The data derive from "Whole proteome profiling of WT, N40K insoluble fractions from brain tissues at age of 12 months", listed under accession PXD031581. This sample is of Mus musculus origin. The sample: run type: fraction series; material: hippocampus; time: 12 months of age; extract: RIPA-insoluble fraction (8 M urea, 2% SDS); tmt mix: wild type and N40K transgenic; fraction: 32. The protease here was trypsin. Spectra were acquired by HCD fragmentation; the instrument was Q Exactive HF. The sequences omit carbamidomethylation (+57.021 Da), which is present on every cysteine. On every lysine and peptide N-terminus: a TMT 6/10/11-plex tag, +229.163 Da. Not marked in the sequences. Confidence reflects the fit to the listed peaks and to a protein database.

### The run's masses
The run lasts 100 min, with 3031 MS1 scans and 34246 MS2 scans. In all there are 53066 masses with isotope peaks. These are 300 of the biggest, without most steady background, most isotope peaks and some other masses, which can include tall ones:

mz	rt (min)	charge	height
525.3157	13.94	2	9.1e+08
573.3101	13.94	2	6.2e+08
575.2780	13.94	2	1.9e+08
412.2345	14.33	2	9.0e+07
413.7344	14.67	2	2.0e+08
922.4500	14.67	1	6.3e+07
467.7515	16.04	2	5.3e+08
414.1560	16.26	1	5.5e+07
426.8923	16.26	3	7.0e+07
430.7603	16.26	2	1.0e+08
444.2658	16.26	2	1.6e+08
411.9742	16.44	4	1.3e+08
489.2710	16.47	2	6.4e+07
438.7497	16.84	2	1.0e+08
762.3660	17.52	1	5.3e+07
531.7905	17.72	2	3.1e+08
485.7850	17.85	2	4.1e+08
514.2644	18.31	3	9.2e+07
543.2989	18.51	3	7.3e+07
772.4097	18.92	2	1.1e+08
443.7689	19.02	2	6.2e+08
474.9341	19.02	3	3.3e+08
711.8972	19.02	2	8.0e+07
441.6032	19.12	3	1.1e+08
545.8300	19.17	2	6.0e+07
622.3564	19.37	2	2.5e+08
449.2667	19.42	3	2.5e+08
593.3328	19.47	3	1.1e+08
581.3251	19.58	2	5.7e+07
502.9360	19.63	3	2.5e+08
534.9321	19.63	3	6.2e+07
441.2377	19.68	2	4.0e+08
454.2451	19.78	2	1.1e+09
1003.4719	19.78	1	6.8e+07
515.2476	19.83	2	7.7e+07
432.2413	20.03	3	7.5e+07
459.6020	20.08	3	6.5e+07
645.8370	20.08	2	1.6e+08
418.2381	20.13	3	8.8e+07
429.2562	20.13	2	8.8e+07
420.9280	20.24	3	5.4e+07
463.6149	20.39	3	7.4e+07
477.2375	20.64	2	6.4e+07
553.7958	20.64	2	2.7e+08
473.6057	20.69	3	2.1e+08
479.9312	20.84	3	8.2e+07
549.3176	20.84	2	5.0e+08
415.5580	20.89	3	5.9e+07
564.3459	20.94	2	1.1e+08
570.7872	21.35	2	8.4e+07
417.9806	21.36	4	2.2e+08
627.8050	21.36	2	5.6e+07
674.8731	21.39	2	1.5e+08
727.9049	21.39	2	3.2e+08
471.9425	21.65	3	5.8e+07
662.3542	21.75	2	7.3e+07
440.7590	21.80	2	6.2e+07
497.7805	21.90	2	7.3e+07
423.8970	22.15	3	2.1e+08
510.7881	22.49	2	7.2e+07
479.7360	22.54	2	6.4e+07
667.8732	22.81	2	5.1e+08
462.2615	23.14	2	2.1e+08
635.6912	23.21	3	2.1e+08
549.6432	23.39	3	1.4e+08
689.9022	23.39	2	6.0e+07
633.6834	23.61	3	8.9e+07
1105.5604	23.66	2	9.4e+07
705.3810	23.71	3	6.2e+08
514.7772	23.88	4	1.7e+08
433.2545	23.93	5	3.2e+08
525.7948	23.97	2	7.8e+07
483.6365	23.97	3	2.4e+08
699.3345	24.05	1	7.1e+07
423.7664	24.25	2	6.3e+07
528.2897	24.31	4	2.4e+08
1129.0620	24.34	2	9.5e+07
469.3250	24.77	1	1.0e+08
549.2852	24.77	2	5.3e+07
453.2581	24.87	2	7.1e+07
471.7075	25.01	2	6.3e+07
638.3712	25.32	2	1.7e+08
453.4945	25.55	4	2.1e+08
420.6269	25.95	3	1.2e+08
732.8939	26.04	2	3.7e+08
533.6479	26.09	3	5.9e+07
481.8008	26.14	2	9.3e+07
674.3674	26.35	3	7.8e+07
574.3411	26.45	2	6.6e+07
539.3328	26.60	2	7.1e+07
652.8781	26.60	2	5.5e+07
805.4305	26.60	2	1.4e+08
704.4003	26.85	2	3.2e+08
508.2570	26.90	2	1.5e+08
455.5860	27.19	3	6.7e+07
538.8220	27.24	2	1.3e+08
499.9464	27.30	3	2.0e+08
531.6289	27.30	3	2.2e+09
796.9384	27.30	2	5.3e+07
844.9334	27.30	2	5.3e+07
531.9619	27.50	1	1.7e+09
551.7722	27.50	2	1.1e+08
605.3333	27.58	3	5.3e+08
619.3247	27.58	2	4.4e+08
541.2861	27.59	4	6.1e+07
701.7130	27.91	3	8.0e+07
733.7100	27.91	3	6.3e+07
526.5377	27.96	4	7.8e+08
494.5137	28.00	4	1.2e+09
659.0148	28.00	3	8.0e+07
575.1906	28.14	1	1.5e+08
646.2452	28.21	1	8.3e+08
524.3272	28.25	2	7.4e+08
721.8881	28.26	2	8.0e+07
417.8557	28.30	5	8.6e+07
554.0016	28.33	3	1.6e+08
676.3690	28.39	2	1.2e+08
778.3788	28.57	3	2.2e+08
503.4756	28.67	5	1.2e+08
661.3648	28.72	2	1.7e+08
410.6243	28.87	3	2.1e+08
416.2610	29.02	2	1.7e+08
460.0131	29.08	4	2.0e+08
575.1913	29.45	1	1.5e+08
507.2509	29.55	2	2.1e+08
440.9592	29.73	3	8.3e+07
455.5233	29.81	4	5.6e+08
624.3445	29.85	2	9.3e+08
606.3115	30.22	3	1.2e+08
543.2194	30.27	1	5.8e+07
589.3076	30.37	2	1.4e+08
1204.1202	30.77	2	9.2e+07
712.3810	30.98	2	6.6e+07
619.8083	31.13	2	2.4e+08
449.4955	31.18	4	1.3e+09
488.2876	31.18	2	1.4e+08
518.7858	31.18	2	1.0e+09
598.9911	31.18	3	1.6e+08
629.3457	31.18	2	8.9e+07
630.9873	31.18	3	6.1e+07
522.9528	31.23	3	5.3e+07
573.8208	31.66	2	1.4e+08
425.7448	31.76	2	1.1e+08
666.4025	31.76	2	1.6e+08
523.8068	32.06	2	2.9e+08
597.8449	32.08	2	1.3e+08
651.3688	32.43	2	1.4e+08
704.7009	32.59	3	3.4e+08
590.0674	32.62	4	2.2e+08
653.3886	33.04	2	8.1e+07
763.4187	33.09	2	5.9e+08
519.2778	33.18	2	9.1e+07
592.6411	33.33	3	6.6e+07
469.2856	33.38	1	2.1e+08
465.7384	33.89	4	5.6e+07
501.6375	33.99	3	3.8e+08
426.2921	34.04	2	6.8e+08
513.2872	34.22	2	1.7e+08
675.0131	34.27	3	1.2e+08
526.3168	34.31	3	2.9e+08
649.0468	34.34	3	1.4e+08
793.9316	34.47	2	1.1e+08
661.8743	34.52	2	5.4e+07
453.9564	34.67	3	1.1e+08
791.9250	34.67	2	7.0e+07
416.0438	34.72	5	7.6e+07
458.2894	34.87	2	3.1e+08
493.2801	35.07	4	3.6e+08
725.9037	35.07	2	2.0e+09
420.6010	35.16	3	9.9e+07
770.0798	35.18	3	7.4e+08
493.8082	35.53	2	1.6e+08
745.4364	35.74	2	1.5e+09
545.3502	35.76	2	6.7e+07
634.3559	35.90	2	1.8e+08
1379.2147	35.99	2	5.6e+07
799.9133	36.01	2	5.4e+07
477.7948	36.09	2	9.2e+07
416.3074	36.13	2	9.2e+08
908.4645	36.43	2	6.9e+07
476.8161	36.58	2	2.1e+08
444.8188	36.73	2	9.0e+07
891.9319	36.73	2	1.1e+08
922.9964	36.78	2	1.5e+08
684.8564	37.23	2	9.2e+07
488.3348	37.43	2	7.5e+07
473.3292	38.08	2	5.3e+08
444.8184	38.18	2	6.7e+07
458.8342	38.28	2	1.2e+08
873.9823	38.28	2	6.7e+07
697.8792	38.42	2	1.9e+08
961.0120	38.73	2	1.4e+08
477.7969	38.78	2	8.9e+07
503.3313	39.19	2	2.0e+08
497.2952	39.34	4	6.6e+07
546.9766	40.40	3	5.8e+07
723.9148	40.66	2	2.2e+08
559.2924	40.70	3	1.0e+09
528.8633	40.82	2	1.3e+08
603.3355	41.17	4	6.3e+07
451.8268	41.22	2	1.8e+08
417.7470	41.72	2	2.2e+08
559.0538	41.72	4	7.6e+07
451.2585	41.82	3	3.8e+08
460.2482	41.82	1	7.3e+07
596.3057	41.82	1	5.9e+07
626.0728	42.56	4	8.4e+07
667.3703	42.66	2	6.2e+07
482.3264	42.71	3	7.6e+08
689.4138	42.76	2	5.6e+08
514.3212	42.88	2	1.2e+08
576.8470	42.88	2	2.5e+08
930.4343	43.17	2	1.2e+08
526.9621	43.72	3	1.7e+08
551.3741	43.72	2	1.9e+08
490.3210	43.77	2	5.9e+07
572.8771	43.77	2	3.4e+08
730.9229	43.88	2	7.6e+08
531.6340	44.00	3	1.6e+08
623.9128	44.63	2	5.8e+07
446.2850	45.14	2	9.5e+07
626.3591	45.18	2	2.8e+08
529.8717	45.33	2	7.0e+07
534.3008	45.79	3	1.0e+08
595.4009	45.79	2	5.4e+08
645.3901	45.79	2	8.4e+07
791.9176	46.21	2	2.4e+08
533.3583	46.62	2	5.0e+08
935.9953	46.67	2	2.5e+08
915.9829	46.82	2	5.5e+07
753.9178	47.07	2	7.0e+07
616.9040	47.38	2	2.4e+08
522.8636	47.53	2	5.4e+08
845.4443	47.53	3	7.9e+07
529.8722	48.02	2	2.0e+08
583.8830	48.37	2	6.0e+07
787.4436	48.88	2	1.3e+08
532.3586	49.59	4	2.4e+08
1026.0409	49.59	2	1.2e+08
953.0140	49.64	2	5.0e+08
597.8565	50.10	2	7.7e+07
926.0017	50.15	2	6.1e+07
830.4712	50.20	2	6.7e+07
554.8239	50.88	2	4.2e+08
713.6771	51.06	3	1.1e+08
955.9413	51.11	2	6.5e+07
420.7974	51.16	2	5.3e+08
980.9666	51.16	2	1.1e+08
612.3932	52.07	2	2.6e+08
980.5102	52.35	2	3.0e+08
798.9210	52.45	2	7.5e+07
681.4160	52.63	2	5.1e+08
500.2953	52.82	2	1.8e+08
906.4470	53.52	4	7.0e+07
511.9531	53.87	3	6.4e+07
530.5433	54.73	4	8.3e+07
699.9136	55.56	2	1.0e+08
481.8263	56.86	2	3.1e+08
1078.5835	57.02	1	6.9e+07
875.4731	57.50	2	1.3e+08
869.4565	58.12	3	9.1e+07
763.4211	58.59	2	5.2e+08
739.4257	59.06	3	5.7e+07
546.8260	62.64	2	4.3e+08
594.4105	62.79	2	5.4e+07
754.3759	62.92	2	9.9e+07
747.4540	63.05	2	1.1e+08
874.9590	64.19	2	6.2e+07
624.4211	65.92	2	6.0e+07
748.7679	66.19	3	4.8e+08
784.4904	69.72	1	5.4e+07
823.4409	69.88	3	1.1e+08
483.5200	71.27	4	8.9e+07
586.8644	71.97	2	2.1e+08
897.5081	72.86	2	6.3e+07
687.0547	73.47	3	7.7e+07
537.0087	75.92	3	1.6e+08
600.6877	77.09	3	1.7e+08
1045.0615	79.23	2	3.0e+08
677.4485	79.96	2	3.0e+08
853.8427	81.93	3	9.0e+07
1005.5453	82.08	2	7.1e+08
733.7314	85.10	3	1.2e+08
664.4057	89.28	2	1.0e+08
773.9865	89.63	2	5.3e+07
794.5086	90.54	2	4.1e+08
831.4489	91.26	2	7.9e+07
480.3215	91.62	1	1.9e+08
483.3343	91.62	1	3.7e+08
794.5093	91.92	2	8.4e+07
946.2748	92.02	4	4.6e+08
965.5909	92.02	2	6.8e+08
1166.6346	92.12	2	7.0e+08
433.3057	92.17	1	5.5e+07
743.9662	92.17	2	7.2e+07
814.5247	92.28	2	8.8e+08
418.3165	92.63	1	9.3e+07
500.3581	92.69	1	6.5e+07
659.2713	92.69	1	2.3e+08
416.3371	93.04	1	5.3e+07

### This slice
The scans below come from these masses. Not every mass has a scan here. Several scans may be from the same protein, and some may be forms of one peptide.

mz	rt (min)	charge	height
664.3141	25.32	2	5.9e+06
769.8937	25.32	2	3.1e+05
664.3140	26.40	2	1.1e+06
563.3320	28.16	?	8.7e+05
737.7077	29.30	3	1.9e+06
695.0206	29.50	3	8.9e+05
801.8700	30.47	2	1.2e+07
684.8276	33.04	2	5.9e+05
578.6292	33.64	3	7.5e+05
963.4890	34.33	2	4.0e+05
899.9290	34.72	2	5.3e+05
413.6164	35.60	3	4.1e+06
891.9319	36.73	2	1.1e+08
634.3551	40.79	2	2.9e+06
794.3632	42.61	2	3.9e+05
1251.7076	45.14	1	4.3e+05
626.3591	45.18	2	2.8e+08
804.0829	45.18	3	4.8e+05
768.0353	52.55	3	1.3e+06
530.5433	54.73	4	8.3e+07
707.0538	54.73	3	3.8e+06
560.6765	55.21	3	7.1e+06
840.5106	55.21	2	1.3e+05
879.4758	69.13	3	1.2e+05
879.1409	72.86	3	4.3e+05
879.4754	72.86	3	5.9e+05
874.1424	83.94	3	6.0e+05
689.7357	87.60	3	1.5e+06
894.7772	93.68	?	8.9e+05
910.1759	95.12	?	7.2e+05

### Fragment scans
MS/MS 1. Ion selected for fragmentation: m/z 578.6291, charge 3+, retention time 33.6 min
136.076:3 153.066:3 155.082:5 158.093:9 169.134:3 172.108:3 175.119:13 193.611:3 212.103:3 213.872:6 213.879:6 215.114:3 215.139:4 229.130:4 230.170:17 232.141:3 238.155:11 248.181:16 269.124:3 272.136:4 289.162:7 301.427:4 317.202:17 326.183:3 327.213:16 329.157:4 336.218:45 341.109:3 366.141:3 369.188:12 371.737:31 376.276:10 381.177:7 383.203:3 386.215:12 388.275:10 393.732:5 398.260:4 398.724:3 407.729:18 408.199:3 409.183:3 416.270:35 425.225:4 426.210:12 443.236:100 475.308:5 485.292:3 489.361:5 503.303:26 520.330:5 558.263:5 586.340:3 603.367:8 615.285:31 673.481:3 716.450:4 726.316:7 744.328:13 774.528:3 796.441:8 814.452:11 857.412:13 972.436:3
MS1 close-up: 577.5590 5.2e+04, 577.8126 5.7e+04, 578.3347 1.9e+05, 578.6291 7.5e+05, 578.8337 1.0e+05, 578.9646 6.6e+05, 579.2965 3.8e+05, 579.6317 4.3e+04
Marked peaks:
443.236  y5
416.270  b2
615.285  y7
503.303  b3
317.202  b1
230.170  cleaved tag
175.119  y1
426.210  y5-NH3
386.215  y4
369.188  y4-NH3
814.452  b6-CH4SO
388.275  a2
158.093  y1-NH3
289.162  y3
726.316  y8-NH3
155.082  int. GP
475.308  a3
558.263  y6
272.136  y3-NH3
398.260  b2-H2O
232.141  y2
485.292  b3-H2O
215.114  y2-NH3
193.611  y4++
586.340  b4-CH4SO
212.103  int. GPG
269.124  int. GPGG
Match: SVSM[Oxidation]LDLQGDGPGGR
Estimated confidence: high
From: Ras/Rap GTPase-activating protein SynGAP (Syngap1, F6SEU4)

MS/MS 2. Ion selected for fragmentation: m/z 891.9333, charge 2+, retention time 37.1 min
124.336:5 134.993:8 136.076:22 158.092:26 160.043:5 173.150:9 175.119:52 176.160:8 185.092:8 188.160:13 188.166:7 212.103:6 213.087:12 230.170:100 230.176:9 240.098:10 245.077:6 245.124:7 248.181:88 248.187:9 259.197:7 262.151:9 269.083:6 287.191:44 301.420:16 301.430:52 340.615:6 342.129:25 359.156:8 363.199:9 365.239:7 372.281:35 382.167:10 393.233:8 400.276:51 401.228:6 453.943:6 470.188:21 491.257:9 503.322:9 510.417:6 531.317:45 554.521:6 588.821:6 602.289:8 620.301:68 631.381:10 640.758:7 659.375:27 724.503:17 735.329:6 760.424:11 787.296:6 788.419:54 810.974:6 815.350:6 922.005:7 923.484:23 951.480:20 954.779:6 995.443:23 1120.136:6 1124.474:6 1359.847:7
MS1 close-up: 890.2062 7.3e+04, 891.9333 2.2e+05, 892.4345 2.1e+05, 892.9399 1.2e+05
Marked peaks:
230.170  cleaved tag
620.301  y5
788.419  b5
175.119  y1
400.276  b2
531.317  b3
287.191  b1
372.281  a2
659.375  b4
158.092  y1-NH3
342.129  int. PDE
923.484  a6
995.443  y8
136.076  immonium Y
470.188  int. PDEQ
951.480  b6
213.087  int. PD
760.424  a5
631.381  a4
503.322  a3
491.257  y4
262.151  y2
363.199  y3
359.156  int. EQT
185.092  int. PD-CO
602.289  y5-H2O
259.197  a1
245.124  y2-NH3
735.329  y6
245.077  int. DE
815.350  y7-NH3
Match: GLMQEYPDEQTSR
Estimated confidence: high
From: Ras/Rap GTPase-activating protein SynGAP (Syngap1, F6SEU4)

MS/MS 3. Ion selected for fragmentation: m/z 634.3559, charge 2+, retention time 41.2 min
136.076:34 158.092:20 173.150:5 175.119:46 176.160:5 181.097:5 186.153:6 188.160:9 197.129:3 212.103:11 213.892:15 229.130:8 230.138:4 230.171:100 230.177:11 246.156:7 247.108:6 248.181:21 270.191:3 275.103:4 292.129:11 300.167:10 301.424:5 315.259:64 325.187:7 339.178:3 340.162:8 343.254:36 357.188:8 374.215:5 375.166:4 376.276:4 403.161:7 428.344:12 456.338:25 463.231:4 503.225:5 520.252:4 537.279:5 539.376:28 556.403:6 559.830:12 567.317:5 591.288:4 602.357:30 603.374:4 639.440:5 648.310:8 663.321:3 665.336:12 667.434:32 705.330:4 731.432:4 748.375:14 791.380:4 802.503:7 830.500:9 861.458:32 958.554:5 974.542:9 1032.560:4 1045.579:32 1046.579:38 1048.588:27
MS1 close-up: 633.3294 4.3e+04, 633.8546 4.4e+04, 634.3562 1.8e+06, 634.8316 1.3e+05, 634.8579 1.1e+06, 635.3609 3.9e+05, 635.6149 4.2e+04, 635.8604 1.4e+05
Marked peaks:
230.171  cleaved tag
315.259  a1
175.119  y1
343.254  b1
136.076  immonium Y
667.434  b4-CH4SO
861.458  y7-CH4SO
602.357  precursor-CH4SO++
539.376  b3-CH4SO
456.338  b2
158.092  y1-NH3
748.375  y6-CH4SO
428.344  a2
665.336  y5
830.500  b5-CH4SO
648.310  y5-NH3
357.188  y3-NH3
229.130  y2-NH3
246.156  y2
537.279  y4
374.215  y3
958.554  b6-CH4SO
520.252  y4-NH3
463.231  y7++
603.374  b3
731.432  b4
Match: ILM[Oxidation]QYQAR
Estimated confidence: high
From: Ras/Rap GTPase-activating protein SynGAP (Syngap1, F6SEU4)

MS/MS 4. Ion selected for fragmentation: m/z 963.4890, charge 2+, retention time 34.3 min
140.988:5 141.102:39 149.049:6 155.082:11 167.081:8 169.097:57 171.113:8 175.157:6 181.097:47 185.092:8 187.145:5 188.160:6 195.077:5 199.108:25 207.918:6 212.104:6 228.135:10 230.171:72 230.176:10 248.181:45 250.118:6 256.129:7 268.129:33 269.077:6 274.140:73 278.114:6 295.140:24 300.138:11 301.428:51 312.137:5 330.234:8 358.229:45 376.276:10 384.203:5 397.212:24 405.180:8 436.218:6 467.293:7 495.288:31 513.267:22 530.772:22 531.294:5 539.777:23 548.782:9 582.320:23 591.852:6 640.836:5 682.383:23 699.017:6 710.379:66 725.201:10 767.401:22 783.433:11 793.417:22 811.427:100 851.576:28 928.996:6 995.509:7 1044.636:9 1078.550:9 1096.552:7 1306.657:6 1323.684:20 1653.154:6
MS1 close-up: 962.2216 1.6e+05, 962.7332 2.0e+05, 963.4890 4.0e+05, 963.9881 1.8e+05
Marked peaks:
811.427  b5
274.140  y3
230.171  cleaved tag
710.379  b4
358.229  b1
495.288  b2
539.777  b8-H2O++
682.383  a4
582.320  b3
793.417  b5-H2O
513.267  int. PSTLN
1323.684  b10
783.433  a5
300.138  int. MPA
1078.550  b8-H2O
548.782  b8++
405.180  y4
330.234  a1
467.293  a2
995.509  b7
256.129  y3-H2O
1096.552  b8
1306.657  b10-NH3
Match: QHSQTPSTLNPTMPAS
Estimated confidence: high
From: Ras/Rap GTPase-activating protein SynGAP (Syngap1, F6SEU4)

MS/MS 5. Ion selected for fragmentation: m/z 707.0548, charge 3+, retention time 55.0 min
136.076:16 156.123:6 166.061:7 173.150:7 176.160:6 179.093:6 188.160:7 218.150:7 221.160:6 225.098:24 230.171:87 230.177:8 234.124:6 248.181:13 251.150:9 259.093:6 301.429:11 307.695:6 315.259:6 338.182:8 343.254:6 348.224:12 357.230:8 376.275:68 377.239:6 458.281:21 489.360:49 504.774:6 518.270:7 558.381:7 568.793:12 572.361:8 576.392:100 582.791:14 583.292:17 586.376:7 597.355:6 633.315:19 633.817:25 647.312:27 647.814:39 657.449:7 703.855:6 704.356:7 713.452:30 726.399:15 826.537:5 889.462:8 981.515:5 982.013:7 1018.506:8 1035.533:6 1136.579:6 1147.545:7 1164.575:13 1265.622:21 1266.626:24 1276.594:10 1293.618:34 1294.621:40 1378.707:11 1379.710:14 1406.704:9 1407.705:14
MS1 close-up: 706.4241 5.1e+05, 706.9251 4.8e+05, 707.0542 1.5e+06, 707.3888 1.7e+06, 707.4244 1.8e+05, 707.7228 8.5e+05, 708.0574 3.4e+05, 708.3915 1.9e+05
Marked peaks:
576.392  y3
230.171  cleaved tag
376.275  y1
489.360  y2
1294.621  b8 isotope
647.814  b8++ isotope
1293.618  b8
713.452  y4
647.312  b8++
225.098  int. HS
1266.626  a8 isotope
1265.622  a8
458.281  b2
583.292  b7++ isotope
136.076  immonium Y
726.399  b4-NH3
1379.710  a9 isotope
1407.705  b9 isotope
582.791  b7++
1164.575  b7
348.224  y4-H2O++
1378.707  a9
1276.594  b8-NH3
1406.704  b9
251.150  int. IH
357.230  y4++
889.462  b5-NH3
1018.506  b6-NH3
338.182  int. IHS
558.381  y3-H2O
704.356  b9++ isotope
1147.545  b7-NH3
518.270  b6++
597.355  b3-NH3
1136.579  a7
343.254  b1
307.695  b3++
703.855  b9++
259.093  int. EE
1035.533  b6
315.259  a1
826.537  y5
Match: LDREYEEEIHSLK
Estimated confidence: high
From: a variant or close relative of Ras/Rap GTPase-activating protein SynGAP (Syngap1, F6SEU4)

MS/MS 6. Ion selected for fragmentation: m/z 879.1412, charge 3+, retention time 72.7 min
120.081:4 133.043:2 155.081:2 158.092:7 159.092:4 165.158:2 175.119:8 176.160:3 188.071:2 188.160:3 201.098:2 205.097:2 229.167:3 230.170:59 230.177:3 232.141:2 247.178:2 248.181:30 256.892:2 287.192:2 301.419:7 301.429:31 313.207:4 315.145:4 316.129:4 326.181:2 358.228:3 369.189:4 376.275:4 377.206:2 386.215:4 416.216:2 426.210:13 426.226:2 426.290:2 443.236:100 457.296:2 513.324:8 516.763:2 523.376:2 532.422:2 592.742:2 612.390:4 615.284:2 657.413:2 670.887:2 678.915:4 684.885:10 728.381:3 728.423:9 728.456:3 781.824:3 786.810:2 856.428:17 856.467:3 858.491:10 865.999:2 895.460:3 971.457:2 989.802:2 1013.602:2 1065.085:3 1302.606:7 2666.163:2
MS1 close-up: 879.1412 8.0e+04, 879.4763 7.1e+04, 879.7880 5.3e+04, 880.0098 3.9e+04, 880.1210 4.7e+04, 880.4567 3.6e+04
Relative to scan 1, the neutral mass is about 901.54 Da heavier. The peaks in common include that scan's y1, y2, y4, y5 and y7.
Marked peaks:
443.236  y5
230.170  cleaved tag
856.428  y9
426.210  y5-NH3
513.324  b3-CH4SO
175.119  y1
158.092  y1-NH3
1302.606  y13
386.215  y4
612.390  b4-CH4SO
369.189  y4-NH3
615.284  y7
426.290  b2-CH4SO
377.206  b1
971.457  y10
232.141  y2
Match: M[Oxidation]LSVNKSVSMLDLQGDGPGGR
Estimated confidence: fairly high
From: Ras/Rap GTPase-activating protein SynGAP (Syngap1, F6SEU4)

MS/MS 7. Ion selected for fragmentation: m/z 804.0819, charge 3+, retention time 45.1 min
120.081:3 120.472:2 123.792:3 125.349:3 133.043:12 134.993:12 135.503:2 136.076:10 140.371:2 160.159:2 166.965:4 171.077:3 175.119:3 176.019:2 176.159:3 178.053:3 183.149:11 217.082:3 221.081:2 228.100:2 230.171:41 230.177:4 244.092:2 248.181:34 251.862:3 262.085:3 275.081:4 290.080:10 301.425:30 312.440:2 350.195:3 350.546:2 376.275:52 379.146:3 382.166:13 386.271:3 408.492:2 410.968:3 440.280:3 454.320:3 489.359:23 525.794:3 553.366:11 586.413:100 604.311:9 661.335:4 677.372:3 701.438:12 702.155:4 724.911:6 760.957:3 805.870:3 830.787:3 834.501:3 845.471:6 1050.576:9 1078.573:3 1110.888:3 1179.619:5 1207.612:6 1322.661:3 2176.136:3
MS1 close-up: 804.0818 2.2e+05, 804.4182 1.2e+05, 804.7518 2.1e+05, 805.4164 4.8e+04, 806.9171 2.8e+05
Marked peaks:
586.413  y3
376.275  y1
230.171  cleaved tag
489.359  y2
701.438  y4
133.043  immonium C(cam)
553.366  b3-NH3
290.080  int. CE
136.076  immonium Y
1050.576  a7
604.311  b8++
1207.612  b8
845.471  b5-NH3
1179.619  a8
661.335  b9++
275.081  int. NC
386.271  b1
805.870  b11++
1078.573  b7
217.082  int. ES
440.280  b2-NH3
262.085  int. CE-CO
244.092  int. EN
Match: RALYESEENCEVDPIK
Estimated confidence: high
From: Ras/Rap GTPase-activating protein SynGAP (Syngap1, F6SEU4)

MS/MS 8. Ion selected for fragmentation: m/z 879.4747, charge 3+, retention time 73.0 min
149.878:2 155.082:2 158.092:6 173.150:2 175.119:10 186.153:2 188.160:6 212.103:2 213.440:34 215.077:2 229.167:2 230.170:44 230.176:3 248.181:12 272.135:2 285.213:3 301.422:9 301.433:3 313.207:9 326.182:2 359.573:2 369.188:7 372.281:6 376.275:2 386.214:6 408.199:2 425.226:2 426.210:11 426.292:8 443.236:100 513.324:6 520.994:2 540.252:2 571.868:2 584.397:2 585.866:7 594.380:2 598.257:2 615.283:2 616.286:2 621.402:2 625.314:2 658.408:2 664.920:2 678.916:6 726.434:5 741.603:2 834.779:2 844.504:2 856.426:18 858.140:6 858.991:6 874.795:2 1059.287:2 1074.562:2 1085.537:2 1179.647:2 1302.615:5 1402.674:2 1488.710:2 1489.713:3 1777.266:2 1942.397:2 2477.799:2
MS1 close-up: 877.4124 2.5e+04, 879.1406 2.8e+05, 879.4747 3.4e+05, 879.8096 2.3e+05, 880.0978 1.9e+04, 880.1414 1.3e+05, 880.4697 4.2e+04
Marked peaks:
443.236  y5
230.170  cleaved tag
856.426  y9
426.210  y5-NH3
175.119  y1
426.292  b2-CH4SO
369.188  y4-NH3
386.214  y4
158.092  y1-NH3
513.324  b3-CH4SO
726.434  b5-CH4SO
1302.615  y13
1489.713  y15 isotope
155.082  int. GP
616.286  y7 isotope
212.103  int. GPG
598.257  y7-NH3
658.408  int. SVNK
540.252  y6-H2O
615.283  y7
272.135  y3-NH3
1488.710  y15
Match: M[Oxidation]LSVNKSVSMLDLQGDGPGGR isolated at M+1
Estimated confidence: fairly high
From: Ras/Rap GTPase-activating protein SynGAP (Syngap1, F6SEU4)

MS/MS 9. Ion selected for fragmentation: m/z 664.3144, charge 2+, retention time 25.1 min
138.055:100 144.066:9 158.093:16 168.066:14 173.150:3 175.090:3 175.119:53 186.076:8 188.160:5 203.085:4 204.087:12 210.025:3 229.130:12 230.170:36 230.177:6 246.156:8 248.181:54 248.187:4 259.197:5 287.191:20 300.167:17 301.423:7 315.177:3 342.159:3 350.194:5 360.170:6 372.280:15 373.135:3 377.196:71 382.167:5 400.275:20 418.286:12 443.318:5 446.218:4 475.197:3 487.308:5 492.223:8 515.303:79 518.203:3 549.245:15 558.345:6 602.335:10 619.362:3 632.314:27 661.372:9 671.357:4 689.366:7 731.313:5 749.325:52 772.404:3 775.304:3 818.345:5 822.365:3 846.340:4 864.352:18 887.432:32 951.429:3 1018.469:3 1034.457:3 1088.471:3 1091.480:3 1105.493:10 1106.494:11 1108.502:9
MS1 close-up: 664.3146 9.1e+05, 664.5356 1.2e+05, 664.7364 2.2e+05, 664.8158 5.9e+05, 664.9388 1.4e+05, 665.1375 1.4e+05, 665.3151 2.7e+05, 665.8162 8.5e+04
Marked peaks:
515.303  b3
377.196  y3
175.119  y1
749.325  y7-CH4SO
230.170  cleaved tag
887.432  b7-CH4SO
632.314  precursor-CH4SO++
287.191  b1
400.275  b2
864.352  y8-CH4SO
158.093  y1-NH3
372.280  a2
229.130  y2-NH3
602.335  b4
661.372  a5
246.156  y2
492.223  y4
689.366  b5
360.170  y3-NH3
259.197  a1
487.308  a3
671.357  b5-H2O
1018.469  b8-CH4SO
772.404  b6-CH4SO
951.429  b7
475.197  y4-NH3
Match: GLN[Deamidated]SSM[Oxidation]DMAR
Estimated confidence: high
From: Ras/Rap GTPase-activating protein SynGAP (Syngap1, F6SEU4)

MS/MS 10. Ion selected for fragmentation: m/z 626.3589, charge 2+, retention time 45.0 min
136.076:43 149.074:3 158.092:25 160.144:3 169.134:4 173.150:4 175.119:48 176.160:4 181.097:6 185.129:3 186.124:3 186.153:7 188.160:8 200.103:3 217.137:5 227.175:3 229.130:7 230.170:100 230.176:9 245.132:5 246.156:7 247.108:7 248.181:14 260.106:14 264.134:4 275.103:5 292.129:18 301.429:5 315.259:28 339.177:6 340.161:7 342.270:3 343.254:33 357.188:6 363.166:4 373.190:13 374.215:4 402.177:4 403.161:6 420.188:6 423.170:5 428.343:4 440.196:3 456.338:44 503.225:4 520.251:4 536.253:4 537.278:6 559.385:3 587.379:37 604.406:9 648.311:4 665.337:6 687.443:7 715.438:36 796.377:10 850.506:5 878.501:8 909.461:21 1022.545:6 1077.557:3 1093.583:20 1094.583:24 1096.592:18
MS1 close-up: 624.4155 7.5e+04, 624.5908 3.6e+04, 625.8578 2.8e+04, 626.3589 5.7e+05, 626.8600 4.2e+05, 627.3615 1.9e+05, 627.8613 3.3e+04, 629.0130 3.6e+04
Compared with scan 3, the neutral mass is about 15.99 Da lighter. Recurring here: scan 3's b1, b2, y1, y2, y3, y4 and y5. Moved by the same mass: that scan's b3 to 587.379, b4 to 715.438.
Marked peaks:
230.170  cleaved tag
175.119  y1
456.338  b2
136.076  immonium Y
587.379  b3
715.438  b4
343.254  b1
315.259  a1
158.092  y1-NH3
909.461  y7
292.129  int. QY
260.106  int. MQ
373.190  int. LMQ
796.377  y6
878.501  b5
229.130  y2-NH3
687.443  a4
246.156  y2
357.188  y3-NH3
420.188  int. QYQ
665.337  y5
537.278  y4
850.506  a5
217.137  int. LM-CO
245.132  int. LM
423.170  int. MQY
428.343  a2
374.215  y3
536.253  int. LMQY
520.251  y4-NH3
648.311  y5-NH3
264.134  int. QY-CO
363.166  int. YQA
559.385  a3
200.103  int. QA
Match: ILMQYQAR
Estimated confidence: high
From: Ras/Rap GTPase-activating protein SynGAP (Syngap1, F6SEU4)

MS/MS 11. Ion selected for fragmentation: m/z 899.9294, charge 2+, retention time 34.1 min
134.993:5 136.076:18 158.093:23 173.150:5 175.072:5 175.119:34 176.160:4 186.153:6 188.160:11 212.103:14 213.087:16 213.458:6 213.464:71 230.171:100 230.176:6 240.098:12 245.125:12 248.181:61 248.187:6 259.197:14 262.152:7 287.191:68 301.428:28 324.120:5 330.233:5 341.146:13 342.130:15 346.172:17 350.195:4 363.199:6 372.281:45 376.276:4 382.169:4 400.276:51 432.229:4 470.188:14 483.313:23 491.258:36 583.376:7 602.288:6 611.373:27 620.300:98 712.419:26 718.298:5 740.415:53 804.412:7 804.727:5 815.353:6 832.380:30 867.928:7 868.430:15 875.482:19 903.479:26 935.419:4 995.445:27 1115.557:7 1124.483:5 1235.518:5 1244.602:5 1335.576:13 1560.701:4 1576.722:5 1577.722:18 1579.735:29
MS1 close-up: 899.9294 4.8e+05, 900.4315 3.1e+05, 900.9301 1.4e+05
Relative to scan 2, this peptide measures about 15.99 Da heavier. Shared peaks include scan 2's b1, b2, y1, y2, y3, y4, y5 and y8. Shifted by that mass: that scan's b5 to 804.412.
Marked peaks:
230.171  cleaved tag
620.300  y5
287.191  b1
740.415  b5-CH4SO
400.276  b2
372.281  a2
491.258  y4
175.119  y1
832.380  y7
611.373  b4-CH4SO
995.445  y8
903.479  b6-CH4SO
158.093  y1-NH3
483.313  b3-CH4SO
136.076  immonium Y
346.172  y3-NH3
213.087  int. PD
342.130  int. PDE
259.197  a1
470.188  int. PDEQ
1335.576  y11-CH4SO
245.125  y2-NH3
262.152  y2
804.412  b5
867.928  precursor-CH4SO++
1115.557  b8-CH4SO
815.353  y7-NH3
602.288  y5-H2O
363.199  y3
718.298  y6-NH3
324.120  int. PDE-H2O
1124.483  y9
1235.518  y10-NH3
1244.602  b9-CH4SO
Match: GLM[Oxidation]QEYPDEQTSR
Estimated confidence: high
From: Ras/Rap GTPase-activating protein SynGAP (Syngap1, F6SEU4)

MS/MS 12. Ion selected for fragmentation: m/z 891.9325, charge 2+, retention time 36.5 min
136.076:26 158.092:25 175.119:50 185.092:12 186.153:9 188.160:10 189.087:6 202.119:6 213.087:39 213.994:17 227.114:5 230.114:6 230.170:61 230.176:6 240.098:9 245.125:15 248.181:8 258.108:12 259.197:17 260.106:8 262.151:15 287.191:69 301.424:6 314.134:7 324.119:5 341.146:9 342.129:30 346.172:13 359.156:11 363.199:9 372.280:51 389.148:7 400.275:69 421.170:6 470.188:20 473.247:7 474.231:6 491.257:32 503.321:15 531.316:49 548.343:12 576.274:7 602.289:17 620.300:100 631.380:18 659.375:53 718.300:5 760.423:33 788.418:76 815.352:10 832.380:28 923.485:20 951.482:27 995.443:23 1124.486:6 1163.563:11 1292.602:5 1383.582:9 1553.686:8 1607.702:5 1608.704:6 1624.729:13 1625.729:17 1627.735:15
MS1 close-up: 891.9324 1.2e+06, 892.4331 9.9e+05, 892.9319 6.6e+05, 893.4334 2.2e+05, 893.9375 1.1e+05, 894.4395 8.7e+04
Same precursor as scan 2. Shared peaks include that scan's b5, b6, y1, y2, y3, y4, y5 and y8.
Marked peaks:
620.300  y5
788.418  b5
287.191  b1
400.275  b2
230.170  cleaved tag
659.375  b4
372.280  a2
175.119  y1
531.316  b3
213.087  int. PD
760.423  a5
491.257  y4
342.129  int. PDE
832.380  y7
951.482  b6
136.076  immonium Y
158.092  y1-NH3
995.443  y8
923.485  a6
470.188  int. PDEQ
631.380  a4
259.197  a1
602.289  y5-H2O
262.151  y2
245.125  y2-NH3
503.321  a3
346.172  y3-NH3
258.108  int. QE
185.092  int. PD-CO
1163.563  b8
359.156  int. EQT
815.352  y7-NH3
240.098  int. QE-H2O
1383.582  y11
341.146  int. EQT-H2O
363.199  y3
260.106  int. MQ
473.247  y4-H2O
389.148  int. MQE
1124.486  y9
421.170  int. QEY
474.231  y4-NH3
189.087  int. TS
202.119  int. QT-CO
230.114  int. QT
1292.602  b9
718.300  y6-NH3
324.119  int. PDE-H2O
Match: GLMQEYPDEQTSR
Estimated confidence: high
From: Ras/Rap GTPase-activating protein SynGAP (Syngap1, F6SEU4)

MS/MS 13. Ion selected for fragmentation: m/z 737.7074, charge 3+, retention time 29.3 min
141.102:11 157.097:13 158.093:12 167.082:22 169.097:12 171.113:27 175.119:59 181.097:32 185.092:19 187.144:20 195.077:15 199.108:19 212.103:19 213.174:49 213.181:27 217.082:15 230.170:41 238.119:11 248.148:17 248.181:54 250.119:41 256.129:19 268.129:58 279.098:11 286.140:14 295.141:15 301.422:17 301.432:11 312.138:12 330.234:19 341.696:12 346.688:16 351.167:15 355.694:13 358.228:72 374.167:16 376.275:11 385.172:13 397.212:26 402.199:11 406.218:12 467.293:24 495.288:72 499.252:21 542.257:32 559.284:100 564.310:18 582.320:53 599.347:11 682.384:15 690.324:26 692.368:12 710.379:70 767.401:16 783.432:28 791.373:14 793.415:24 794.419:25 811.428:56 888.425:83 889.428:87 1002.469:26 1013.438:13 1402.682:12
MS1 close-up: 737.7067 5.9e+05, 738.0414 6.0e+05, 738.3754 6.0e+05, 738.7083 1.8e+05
Against scan 4, the neutral mass is about 285.14 Da heavier. Recurring here: scan 4's b1, b2, b3, b4 and b5. Shifted by that mass: that scan's y3 to 559.284 (y5 here), y4 to 690.324 (y6 here).
Marked peaks:
559.284  y5
889.428  y8 isotope
888.425  y8
495.288  b2
358.228  b1
710.379  b4
175.119  y1
268.129  int. TPS-H2O
811.428  b5
582.320  b3
230.170  cleaved tag
542.257  y5-NH3
181.097  int. TP-H2O
783.432  a5
171.113  int. TP-CO
690.324  y6
1002.469  y9
397.212  b5-H2O++
467.293  a2
793.415  b5-H2O
167.082  int. PS-H2O
330.234  a1
256.129  int. PAS
199.108  int. TP
185.092  int. PS
212.103  int. NP
564.310  b3-H2O
248.148  b2++
346.688  b4-H2O++
374.167  y3-NH3
217.082  int. SE
682.384  a4
791.373  y7
286.140  int. TPS
385.172  int. PASE
157.097  int. PS-CO
355.694  b4++
169.097  int. PA
158.093  y1-NH3
406.218  b5++
692.368  b4-H2O
238.119  int. PAS-H2O
141.102  int. PA-CO
Match: QHSQTPSTLNPTMPASER
Estimated confidence: high
From: Ras/Rap GTPase-activating protein SynGAP (Syngap1, F6SEU4)

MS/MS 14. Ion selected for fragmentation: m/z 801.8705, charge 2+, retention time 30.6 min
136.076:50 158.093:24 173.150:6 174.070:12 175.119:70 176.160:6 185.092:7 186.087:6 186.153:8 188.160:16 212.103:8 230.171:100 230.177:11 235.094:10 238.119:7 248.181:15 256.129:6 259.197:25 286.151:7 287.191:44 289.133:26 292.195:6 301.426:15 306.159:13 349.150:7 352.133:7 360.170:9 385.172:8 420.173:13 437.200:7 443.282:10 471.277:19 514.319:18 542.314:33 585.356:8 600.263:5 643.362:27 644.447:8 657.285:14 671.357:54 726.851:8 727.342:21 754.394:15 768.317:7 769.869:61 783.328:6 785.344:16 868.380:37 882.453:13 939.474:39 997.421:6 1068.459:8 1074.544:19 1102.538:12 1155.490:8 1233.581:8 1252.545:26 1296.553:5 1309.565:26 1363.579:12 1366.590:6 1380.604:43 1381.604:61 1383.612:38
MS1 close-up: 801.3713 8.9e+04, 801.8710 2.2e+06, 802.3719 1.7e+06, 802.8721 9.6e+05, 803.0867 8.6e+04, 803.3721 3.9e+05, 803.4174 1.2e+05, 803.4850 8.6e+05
Marked peaks:
230.171  cleaved tag
175.119  y1
769.869  precursor-CH4SO++
671.357  b5
136.076  immonium Y
287.191  b1
939.474  b8-CH4SO
868.380  y7-CH4SO
542.314  b4
643.362  a5
289.133  y2-NH3
1252.545  y11-CH4SO
259.197  a1
158.093  y1-NH3
471.277  b3
514.319  a4
785.344  y6
754.394  b6-CH4SO
657.285  y5
306.159  y2
420.173  y3-NH3
882.453  b7-CH4SO
1102.538  b9-CH4SO
443.282  a3
385.172  int. PSAE
1233.581  b10-CH4SO
1155.490  y10-CH4SO
1068.459  y9-CH4SO
437.200  y3
352.133  int. GYM
238.119  int. PSA-H2O
349.150  int. QGY
768.317  y6-NH3
256.129  int. PSA
997.421  y8-CH4SO
600.263  y4
Match: GPSAEM[Oxidation]QGYMMR
Estimated confidence: high
From: Ras/Rap GTPase-activating protein SynGAP (Syngap1, F6SEU4)

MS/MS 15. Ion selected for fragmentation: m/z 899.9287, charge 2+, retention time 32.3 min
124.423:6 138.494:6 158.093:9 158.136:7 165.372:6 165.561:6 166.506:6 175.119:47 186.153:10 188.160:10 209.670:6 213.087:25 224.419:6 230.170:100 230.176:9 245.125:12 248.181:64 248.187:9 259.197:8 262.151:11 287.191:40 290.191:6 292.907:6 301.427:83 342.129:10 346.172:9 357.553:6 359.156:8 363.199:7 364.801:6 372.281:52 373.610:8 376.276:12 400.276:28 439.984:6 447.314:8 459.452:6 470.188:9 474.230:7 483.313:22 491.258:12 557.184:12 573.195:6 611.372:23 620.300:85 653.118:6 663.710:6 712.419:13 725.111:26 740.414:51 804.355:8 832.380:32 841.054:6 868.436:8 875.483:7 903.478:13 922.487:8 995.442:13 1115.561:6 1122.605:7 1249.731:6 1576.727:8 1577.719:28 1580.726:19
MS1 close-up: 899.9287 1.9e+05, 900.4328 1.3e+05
The same precursor as scan 11, but 2 min earlier. Shared peaks include scan 11's b2, y1, y2, y3, y4, y5, y7 and y8.
Marked peaks:
230.170  cleaved tag
620.300  y5
372.281  a2
740.414  b5-CH4SO
175.119  y1
287.191  b1
832.380  y7
400.276  b2
611.372  b4-CH4SO
483.313  b3-CH4SO
995.442  y8
903.478  b6-CH4SO
245.125  y2-NH3
491.258  y4
262.151  y2
342.129  int. PDE
346.172  y3-NH3
158.093  y1-NH3
470.188  int. PDEQ
259.197  a1
359.156  int. EQT
363.199  y3
474.230  y4-NH3
1115.561  b8-CH4SO
Match: GLM[Oxidation]QEYPDEQTSR
Estimated confidence: high
From: Ras/Rap GTPase-activating protein SynGAP (Syngap1, F6SEU4)

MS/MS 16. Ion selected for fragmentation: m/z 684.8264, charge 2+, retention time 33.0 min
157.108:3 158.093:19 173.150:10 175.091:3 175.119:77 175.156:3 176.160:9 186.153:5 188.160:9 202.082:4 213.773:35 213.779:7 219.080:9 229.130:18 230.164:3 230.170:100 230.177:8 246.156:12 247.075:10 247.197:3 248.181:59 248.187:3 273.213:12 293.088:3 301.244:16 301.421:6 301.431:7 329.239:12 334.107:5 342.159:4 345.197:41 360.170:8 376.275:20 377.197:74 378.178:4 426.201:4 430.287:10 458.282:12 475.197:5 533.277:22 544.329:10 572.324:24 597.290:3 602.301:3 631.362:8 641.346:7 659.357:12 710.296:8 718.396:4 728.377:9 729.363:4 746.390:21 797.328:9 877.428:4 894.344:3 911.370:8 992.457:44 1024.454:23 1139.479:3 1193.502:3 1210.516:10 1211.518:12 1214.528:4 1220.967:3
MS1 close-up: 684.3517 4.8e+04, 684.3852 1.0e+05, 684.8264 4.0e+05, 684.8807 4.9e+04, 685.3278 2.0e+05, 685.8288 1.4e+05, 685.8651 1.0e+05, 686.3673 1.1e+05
Marked peaks:
230.170  cleaved tag
175.119  y1
377.197  y3
992.457  b7
345.197  b1
572.324  b3
1024.454  y9
746.390  b5
158.093  y1-NH3
229.130  y2-NH3
659.357  b4
246.156  y2
458.282  b2
247.075  int. MD
544.329  a3
430.287  a2
797.328  y7
728.377  b5-H2O
219.080  int. SM
631.362  a4
710.296  y6
360.170  y3-NH3
911.370  y8
641.346  b4-H2O
334.107  int. SMD
475.197  y4-NH3
877.428  b6
718.396  a5
729.363  b5-NH3
202.082  int. NS
894.344  y8-NH3
157.108  y1-H2O
Match: DLNSSMDMAR
Estimated confidence: high
From: a variant or close relative of Ras/Rap GTPase-activating protein SynGAP (Syngap1, F6SEU4)

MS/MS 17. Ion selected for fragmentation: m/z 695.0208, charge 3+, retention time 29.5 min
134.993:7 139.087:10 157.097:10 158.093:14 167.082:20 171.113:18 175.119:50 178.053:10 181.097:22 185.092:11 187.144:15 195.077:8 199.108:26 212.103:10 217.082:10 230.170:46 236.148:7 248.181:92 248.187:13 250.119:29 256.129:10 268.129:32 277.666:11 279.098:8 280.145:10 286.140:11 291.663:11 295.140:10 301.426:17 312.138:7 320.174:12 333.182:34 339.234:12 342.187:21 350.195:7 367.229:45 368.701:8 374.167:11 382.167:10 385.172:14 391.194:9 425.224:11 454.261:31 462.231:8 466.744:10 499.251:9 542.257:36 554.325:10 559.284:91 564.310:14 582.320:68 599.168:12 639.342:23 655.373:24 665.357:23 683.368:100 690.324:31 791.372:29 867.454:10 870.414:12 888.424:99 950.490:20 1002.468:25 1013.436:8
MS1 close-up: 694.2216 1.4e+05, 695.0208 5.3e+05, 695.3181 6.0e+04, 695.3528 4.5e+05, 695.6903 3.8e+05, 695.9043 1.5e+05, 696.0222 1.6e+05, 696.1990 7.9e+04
Against scan 13, this peptide measures about 128.06 Da lighter. Recurring here: that scan's y1, y5, y6, y7, y8 and y9. Moved by the same mass, divided by the ion's charge: that scan's b2 to 367.229 (b1 here), b3 to 454.261 (b2 here), b4 to 582.320 (b3 here), b4++ to 291.663 (b3++ here), b5 to 683.368 (b4 here).
Marked peaks:
683.368  b4
888.424  y8
559.284  y5
582.320  b3
175.119  y1
230.170  cleaved tag
367.229  b1
542.257  y5-NH3
333.182  b4-H2O++
268.129  int. TPS-H2O
454.261  b2
690.324  y6
791.372  y7
199.108  int. TP
1002.468  y9
655.373  a4
665.357  b4-H2O
181.097  int. TP-H2O
342.187  b4++
167.082  int. PS-H2O
950.490  b7-H2O
171.113  int. TP-CO
385.172  int. PASE
158.093  y1-NH3
564.310  b3-H2O
870.414  y8-H2O
339.234  a1
425.224  b6-H2O++
286.140  int. TPS
291.663  b3++
374.167  y3-NH3
185.092  int. PS
256.129  int. PAS
212.103  int. NP
280.145  y5++
867.454  b6
554.325  a3
217.082  int. SE
157.097  int. PS-CO
391.194  y3
462.231  y4
Match: HSQTPSTLNPTMPASER
Estimated confidence: high
From: Ras/Rap GTPase-activating protein SynGAP (Syngap1, F6SEU4)

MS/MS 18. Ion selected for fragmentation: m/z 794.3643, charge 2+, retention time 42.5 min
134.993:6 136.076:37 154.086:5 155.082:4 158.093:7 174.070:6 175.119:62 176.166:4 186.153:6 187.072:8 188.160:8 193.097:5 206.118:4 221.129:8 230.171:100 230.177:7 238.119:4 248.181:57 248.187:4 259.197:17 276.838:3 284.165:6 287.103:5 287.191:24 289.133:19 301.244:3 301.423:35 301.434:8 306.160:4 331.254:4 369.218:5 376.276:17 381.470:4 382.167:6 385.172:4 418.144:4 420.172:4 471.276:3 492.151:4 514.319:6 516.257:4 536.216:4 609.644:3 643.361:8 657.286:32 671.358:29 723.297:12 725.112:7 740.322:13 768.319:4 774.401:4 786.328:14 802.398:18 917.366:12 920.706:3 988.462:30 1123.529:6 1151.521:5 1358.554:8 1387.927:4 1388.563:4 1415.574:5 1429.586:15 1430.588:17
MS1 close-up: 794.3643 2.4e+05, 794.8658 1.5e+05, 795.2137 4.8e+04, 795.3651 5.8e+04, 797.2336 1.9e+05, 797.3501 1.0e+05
Relative to scan 14, this peptide measures about 15.01 Da lighter. Shared peaks include scan 14's b1, b3, b5, y1, y2 and y5.
Marked peaks:
230.171  cleaved tag
175.119  y1
136.076  immonium Y
657.286  y5
988.462  b8
671.358  b5
287.191  b1
289.133  y2-NH3
802.398  b6
259.197  a1
786.328  y6
917.366  y7
643.361  a5
158.093  y1-NH3
1123.529  a9
1151.521  b9
306.160  y2
385.172  int. PSAE
420.172  y3-NH3
774.401  a6
471.276  b3
Match: GPSAEMQ[Deamidated]GYMMR
Estimated confidence: high
From: Ras/Rap GTPase-activating protein SynGAP (Syngap1, F6SEU4)

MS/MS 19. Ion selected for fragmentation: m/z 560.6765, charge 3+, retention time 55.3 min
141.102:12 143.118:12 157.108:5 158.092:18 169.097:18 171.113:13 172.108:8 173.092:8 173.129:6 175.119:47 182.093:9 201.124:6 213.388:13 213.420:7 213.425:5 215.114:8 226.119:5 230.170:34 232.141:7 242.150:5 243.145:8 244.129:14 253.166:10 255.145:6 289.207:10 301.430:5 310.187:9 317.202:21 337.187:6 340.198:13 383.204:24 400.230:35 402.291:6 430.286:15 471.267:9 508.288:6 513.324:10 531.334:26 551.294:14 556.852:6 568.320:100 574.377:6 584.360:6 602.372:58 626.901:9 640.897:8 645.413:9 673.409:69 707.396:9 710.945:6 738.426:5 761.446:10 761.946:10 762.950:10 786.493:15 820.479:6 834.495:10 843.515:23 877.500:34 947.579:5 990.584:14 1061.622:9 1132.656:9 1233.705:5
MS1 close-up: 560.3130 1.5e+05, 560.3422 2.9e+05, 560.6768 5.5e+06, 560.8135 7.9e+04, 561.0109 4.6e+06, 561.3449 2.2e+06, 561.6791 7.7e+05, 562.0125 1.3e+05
Marked peaks:
568.320  y6
673.409  b5
602.372  b4
175.119  y1
400.230  y4
230.170  cleaved tag
877.500  y9-NH3
531.334  b3
383.204  y4-NH3
843.515  b7
317.202  b1
169.097  int. PA
158.092  y1-NH3
786.493  b6
430.286  b2
990.584  y10-NH3
551.294  y6-NH3
244.129  int. TAA
171.113  int. LG
143.118  int. LG-CO
141.102  int. PA-CO
513.324  b3-H2O
289.207  a1
1132.656  y12-NH3
645.413  a5
471.267  y5
1061.622  y11-NH3
707.396  y7-NH3
173.092  int. TA
640.897  b11++
215.114  y2-NH3
232.141  y2
820.479  y8-NH3
584.360  b4-H2O
402.291  a2
574.377  a4
337.187  int. PAPA
556.852  b9++
226.119  int. PAG
157.108  y1-H2O
1233.705  y13-NH3
242.150  int. ALG
Match: SLTAALGLRPAPAGR
Estimated confidence: high
From: Ras/Rap GTPase-activating protein SynGAP (Syngap1, F6SEU4)

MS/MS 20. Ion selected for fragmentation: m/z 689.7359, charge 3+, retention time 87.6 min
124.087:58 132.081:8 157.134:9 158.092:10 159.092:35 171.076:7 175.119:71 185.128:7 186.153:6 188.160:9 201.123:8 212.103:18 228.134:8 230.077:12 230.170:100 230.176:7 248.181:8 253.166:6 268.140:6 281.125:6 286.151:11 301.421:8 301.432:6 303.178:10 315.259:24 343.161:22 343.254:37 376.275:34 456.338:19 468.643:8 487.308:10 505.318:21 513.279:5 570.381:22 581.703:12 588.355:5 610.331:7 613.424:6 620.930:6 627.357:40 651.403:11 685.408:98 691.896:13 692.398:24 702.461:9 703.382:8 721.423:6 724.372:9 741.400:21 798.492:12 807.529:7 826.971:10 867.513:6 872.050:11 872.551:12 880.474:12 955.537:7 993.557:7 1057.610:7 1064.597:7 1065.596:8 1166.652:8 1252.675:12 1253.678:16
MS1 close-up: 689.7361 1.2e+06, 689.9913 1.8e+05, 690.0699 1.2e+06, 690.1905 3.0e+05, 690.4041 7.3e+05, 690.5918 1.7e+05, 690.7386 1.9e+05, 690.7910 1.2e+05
Marked peaks:
230.170  cleaved tag
685.408  b4
175.119  y1
627.357  y5
343.254  b1
315.259  a1
343.161  int. LND
570.381  b3
741.400  y6
456.338  b2
212.103  int. NP
1253.678  y11-NH3 isotope
691.896  y12++
798.492  b5
230.077  int. ND
1252.675  y11-NH3
880.474  y7-NH3
286.151  y2-NH3
158.092  y1-NH3
303.178  y2
157.134  int. AL-CO
724.372  y6-NH3
1065.596  y9-NH3 isotope
201.123  int. IS
228.134  int. LN
993.557  y8-NH3
1057.610  b8
1064.597  y9-NH3
185.128  int. AL
610.331  y5-NH3
867.513  b6-H2O
513.279  y4-NH3
Match: LLNDISTALRNPNIQR
Estimated confidence: high
From: Ras/Rap GTPase-activating protein SynGAP (Syngap1, F6SEU4)

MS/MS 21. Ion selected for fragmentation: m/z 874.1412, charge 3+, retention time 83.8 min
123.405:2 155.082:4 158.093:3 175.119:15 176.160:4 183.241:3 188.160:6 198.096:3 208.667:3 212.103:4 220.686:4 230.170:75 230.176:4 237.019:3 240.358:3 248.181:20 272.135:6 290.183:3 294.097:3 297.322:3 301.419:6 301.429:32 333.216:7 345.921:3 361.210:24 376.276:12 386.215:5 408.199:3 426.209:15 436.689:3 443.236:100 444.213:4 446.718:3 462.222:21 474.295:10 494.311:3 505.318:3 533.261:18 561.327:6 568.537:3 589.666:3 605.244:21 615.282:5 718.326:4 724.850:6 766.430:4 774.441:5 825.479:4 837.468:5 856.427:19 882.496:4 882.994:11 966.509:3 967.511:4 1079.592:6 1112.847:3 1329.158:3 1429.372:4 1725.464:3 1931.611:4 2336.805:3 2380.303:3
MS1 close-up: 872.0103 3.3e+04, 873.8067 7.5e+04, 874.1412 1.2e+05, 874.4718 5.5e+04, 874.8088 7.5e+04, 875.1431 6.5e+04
Marked peaks:
443.236  y5
230.170  cleaved tag
361.210  b1
856.427  y9
175.119  y1
426.209  y5-NH3
882.994  b12++ isotope
474.295  b2
333.216  a1
561.327  b3
272.135  y3-NH3
386.215  y4
774.441  b5
615.282  y7
212.103  int. GPG
882.496  b12++
158.093  y1-NH3
Match: MLSVNKSVSMLDLQGDGPGGR isolated at M+1
Estimated confidence: fairly high
From: Ras/Rap GTPase-activating protein SynGAP (Syngap1, F6SEU4)

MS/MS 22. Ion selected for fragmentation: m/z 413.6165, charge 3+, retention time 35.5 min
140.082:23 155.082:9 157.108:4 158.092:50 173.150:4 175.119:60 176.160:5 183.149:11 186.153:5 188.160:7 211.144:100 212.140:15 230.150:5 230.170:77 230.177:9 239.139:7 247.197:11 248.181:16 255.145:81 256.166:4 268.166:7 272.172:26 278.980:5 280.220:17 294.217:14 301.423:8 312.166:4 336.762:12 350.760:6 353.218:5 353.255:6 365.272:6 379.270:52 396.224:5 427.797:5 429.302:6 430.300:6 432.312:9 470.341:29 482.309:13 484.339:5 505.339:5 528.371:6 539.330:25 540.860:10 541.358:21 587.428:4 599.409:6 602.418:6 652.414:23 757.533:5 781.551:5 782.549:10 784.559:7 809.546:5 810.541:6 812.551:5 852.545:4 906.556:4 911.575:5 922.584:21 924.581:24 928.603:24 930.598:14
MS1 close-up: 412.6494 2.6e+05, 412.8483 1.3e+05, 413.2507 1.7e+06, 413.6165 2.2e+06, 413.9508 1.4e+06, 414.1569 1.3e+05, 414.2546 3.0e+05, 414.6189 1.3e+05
Marked peaks:
255.145  y2-NH3
230.170  cleaved tag
175.119  y1
379.270  b3++
158.092  y1-NH3
272.172  y2
539.330  y5
652.414  y6
294.217  b1++
482.309  y4
268.166  int. LGP
350.760  b2++
484.339  b5++
757.533  b3
427.797  b4++
587.428  b1
157.108  y1-H2O
Match: KLGPLPR
Estimated confidence: high
From: Ras/Rap GTPase-activating protein SynGAP (Syngap1, F6SEU4) (or a close relative)

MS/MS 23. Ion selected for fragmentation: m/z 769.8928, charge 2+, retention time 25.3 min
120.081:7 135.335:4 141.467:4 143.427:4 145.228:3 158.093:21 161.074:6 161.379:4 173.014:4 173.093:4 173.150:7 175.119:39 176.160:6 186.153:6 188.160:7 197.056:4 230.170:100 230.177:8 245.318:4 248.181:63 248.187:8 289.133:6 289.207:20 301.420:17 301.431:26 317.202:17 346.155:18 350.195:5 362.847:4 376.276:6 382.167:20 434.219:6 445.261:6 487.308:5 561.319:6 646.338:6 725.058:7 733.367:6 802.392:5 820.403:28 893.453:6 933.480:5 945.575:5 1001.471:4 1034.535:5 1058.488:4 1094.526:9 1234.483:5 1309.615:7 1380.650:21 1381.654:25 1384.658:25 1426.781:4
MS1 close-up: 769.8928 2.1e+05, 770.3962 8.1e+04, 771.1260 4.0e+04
Marked peaks:
230.170  cleaved tag
175.119  y1
820.403  b7
158.093  y1-NH3
289.207  a1
346.155  y3-NH3
317.202  b1
1094.526  y12
434.219  y4
289.133  y2-NH3
445.261  b2
646.338  b5
893.453  y9
733.367  b6
1034.535  b9
802.392  b7-H2O
933.480  b8
Match: SQGSGSSITAAGMR
Estimated confidence: high
From: Ras/Rap GTPase-activating protein SynGAP (Syngap1, F6SEU4)

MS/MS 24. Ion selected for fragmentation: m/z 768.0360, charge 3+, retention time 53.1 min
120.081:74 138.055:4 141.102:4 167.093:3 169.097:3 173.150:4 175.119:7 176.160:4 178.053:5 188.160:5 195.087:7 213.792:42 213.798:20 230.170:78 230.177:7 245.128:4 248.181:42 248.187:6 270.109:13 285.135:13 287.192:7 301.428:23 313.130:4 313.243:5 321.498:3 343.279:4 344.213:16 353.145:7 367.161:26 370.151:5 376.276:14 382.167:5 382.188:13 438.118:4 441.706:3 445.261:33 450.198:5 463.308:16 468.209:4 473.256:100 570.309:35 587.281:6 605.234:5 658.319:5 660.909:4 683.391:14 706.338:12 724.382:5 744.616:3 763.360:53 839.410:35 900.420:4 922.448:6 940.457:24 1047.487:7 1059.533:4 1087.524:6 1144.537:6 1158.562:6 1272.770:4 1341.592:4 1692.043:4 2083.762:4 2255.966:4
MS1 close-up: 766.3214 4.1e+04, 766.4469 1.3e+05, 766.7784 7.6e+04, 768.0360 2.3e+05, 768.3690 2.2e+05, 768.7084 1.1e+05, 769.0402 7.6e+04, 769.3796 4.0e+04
Marked peaks:
473.256  b3
230.170  cleaved tag
120.081  immonium F
763.360  y4
570.309  b4
839.410  b7
445.261  a3
367.161  int. PPGD
940.457  b8
463.308  y2
344.213  b2
376.276  y1
285.135  int. FH
382.188  y4++
270.109  int. PGD
706.338  y3
1047.487  y6
195.087  int. HG
287.192  b1
1087.524  b9
1158.562  b10
922.448  b8-H2O
1144.537  y7
724.382  b6
468.209  int. PPGDT
900.420  y5
245.128  int. PF
1059.533  a9
141.102  int. AP-CO
438.118  int. HGY[Phospho]
441.706  y5-H2O++
169.097  int. AP
167.093  int. HG-CO
Match: GGEPPGDTFAPFHGY[Phospho]SK
Estimated confidence: high
From: Ras/Rap GTPase-activating protein SynGAP (Syngap1, F6SEU4)

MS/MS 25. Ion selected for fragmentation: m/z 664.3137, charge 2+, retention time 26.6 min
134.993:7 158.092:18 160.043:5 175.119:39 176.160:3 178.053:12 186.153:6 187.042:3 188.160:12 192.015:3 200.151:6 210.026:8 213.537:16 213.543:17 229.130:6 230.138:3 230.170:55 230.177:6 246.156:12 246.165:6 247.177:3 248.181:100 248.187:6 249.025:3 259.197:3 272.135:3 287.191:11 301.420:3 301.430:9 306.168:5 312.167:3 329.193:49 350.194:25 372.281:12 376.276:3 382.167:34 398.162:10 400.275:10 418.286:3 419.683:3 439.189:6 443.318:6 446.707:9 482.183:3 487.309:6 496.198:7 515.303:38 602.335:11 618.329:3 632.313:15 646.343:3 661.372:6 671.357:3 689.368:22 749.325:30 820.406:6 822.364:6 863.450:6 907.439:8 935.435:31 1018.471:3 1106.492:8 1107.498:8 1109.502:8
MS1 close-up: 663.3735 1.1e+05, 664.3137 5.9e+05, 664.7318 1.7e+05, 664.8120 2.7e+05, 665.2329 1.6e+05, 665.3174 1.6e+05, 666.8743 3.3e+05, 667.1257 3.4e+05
The same precursor as scan 9. A modification may sit on another residue here, which would move the fragments between the two sites. Shared peaks include that scan's b1, b2, b3, b4, b5, y1 and y2.
Marked peaks:
230.170  cleaved tag
329.193  y3-CH4SO
175.119  y1
515.303  b3
935.435  b7
749.325  y7-CH4SO
689.368  b5
158.092  y1-NH3
632.313  precursor-CH4SO++
246.156  y2
372.281  a2
602.335  b4
287.191  b1
400.275  b2
398.162  y7-H2O++
907.439  a7
229.130  y2-NH3
820.406  b6
661.372  a5
487.309  a3
259.197  a1
671.357  b5-H2O
1018.471  b8-CH4SO
Match: GLN[Deamidated]SSMDM[Oxidation]AR
Estimated confidence: high
From: Ras/Rap GTPase-activating protein SynGAP (Syngap1, F6SEU4)

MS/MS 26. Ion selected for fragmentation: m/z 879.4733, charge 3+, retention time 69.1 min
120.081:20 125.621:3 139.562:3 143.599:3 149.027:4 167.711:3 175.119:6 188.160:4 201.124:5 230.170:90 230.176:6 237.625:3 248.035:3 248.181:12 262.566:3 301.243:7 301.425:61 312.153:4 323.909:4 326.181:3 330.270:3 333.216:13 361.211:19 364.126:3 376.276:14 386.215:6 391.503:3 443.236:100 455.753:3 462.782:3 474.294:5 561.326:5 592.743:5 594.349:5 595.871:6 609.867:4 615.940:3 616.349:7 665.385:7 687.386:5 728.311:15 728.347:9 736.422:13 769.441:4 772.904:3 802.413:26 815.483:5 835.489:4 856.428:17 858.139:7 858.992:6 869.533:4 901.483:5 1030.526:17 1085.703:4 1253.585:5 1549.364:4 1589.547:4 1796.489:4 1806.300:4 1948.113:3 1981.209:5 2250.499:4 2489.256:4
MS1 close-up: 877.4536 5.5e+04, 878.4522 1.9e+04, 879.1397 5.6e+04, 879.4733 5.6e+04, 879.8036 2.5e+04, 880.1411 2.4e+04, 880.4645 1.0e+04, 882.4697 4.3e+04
Marked peaks:
443.236  y5
230.170  cleaved tag
361.211  b1
856.428  y9
333.216  a1
386.215  y4
175.119  y1
561.326  b3
474.294  b2
609.867  b7++
Match: MLSVNKSVSM[Oxidation]LDLQGDGPGGR isolated at M+1
Estimated confidence: fairly high
From: Ras/Rap GTPase-activating protein SynGAP (Syngap1, F6SEU4)

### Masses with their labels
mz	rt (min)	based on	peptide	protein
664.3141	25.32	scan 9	GLN[Deamidated]SSM[Oxidation]DMAR	Syngap1
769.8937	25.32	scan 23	SQGSGSSITAAGMR	Syngap1
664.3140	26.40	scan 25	GLN[Deamidated]SSMDM[Oxidation]AR	Syngap1
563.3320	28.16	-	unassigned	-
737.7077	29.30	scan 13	QHSQTPSTLNPTMPASER	Syngap1
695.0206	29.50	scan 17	HSQTPSTLNPTMPASER	Syngap1
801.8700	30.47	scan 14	GPSAEM[Oxidation]QGYMMR	Syngap1
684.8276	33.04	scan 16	DLNSSMDMAR	a variant or close relative of Syngap1
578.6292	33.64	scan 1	SVSM[Oxidation]LDLQGDGPGGR	Syngap1
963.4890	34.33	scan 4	QHSQTPSTLNPTMPAS	Syngap1
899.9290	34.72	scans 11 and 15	GLM[Oxidation]QEYPDEQTSR	Syngap1
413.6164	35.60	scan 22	KLGPLPR	Syngap1 (or a close relative)
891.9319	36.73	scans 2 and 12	GLMQEYPDEQTSR	Syngap1
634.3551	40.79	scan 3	ILM[Oxidation]QYQAR	Syngap1
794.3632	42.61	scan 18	GPSAEMQ[Deamidated]GYMMR	Syngap1
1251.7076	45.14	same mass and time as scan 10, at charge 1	ILMQYQAR	Syngap1
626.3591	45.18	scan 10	ILMQYQAR	Syngap1
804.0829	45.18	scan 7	RALYESEENCEVDPIK	Syngap1
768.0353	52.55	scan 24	GGEPPGDTFAPFHGY[Phospho]SK	Syngap1
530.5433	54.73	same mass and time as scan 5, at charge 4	LDREYEEEIHSLK	a variant or close relative of Syngap1
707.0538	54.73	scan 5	LDREYEEEIHSLK	a variant or close relative of Syngap1
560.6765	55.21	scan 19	SLTAALGLRPAPAGR	Syngap1
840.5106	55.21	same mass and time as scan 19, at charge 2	SLTAALGLRPAPAGR	Syngap1
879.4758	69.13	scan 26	MLSVNKSVSM[Oxidation]LDLQGDGPGGR isolated at M+1	Syngap1
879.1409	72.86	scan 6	M[Oxidation]LSVNKSVSMLDLQGDGPGGR	Syngap1
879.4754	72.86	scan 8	M[Oxidation]LSVNKSVSMLDLQGDGPGGR isolated at M+1	Syngap1
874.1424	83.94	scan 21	MLSVNKSVSMLDLQGDGPGGR isolated at M+1	Syngap1
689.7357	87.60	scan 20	LLNDISTALRNPNIQR	Syngap1
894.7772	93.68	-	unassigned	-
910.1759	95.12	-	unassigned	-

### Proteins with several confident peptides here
- Scans 1, 2, 3, 4, 5, 6, 7, 8, 9, 10, 11, 12, 13, 14, 15, 16, 17, 18, 19, 20, 21, 22, 23, 24, 25 and 26: 17 peptides of Ras/Rap GTPase-activating protein SynGAP (Syngap1, F6SEU4) or of its close relatives.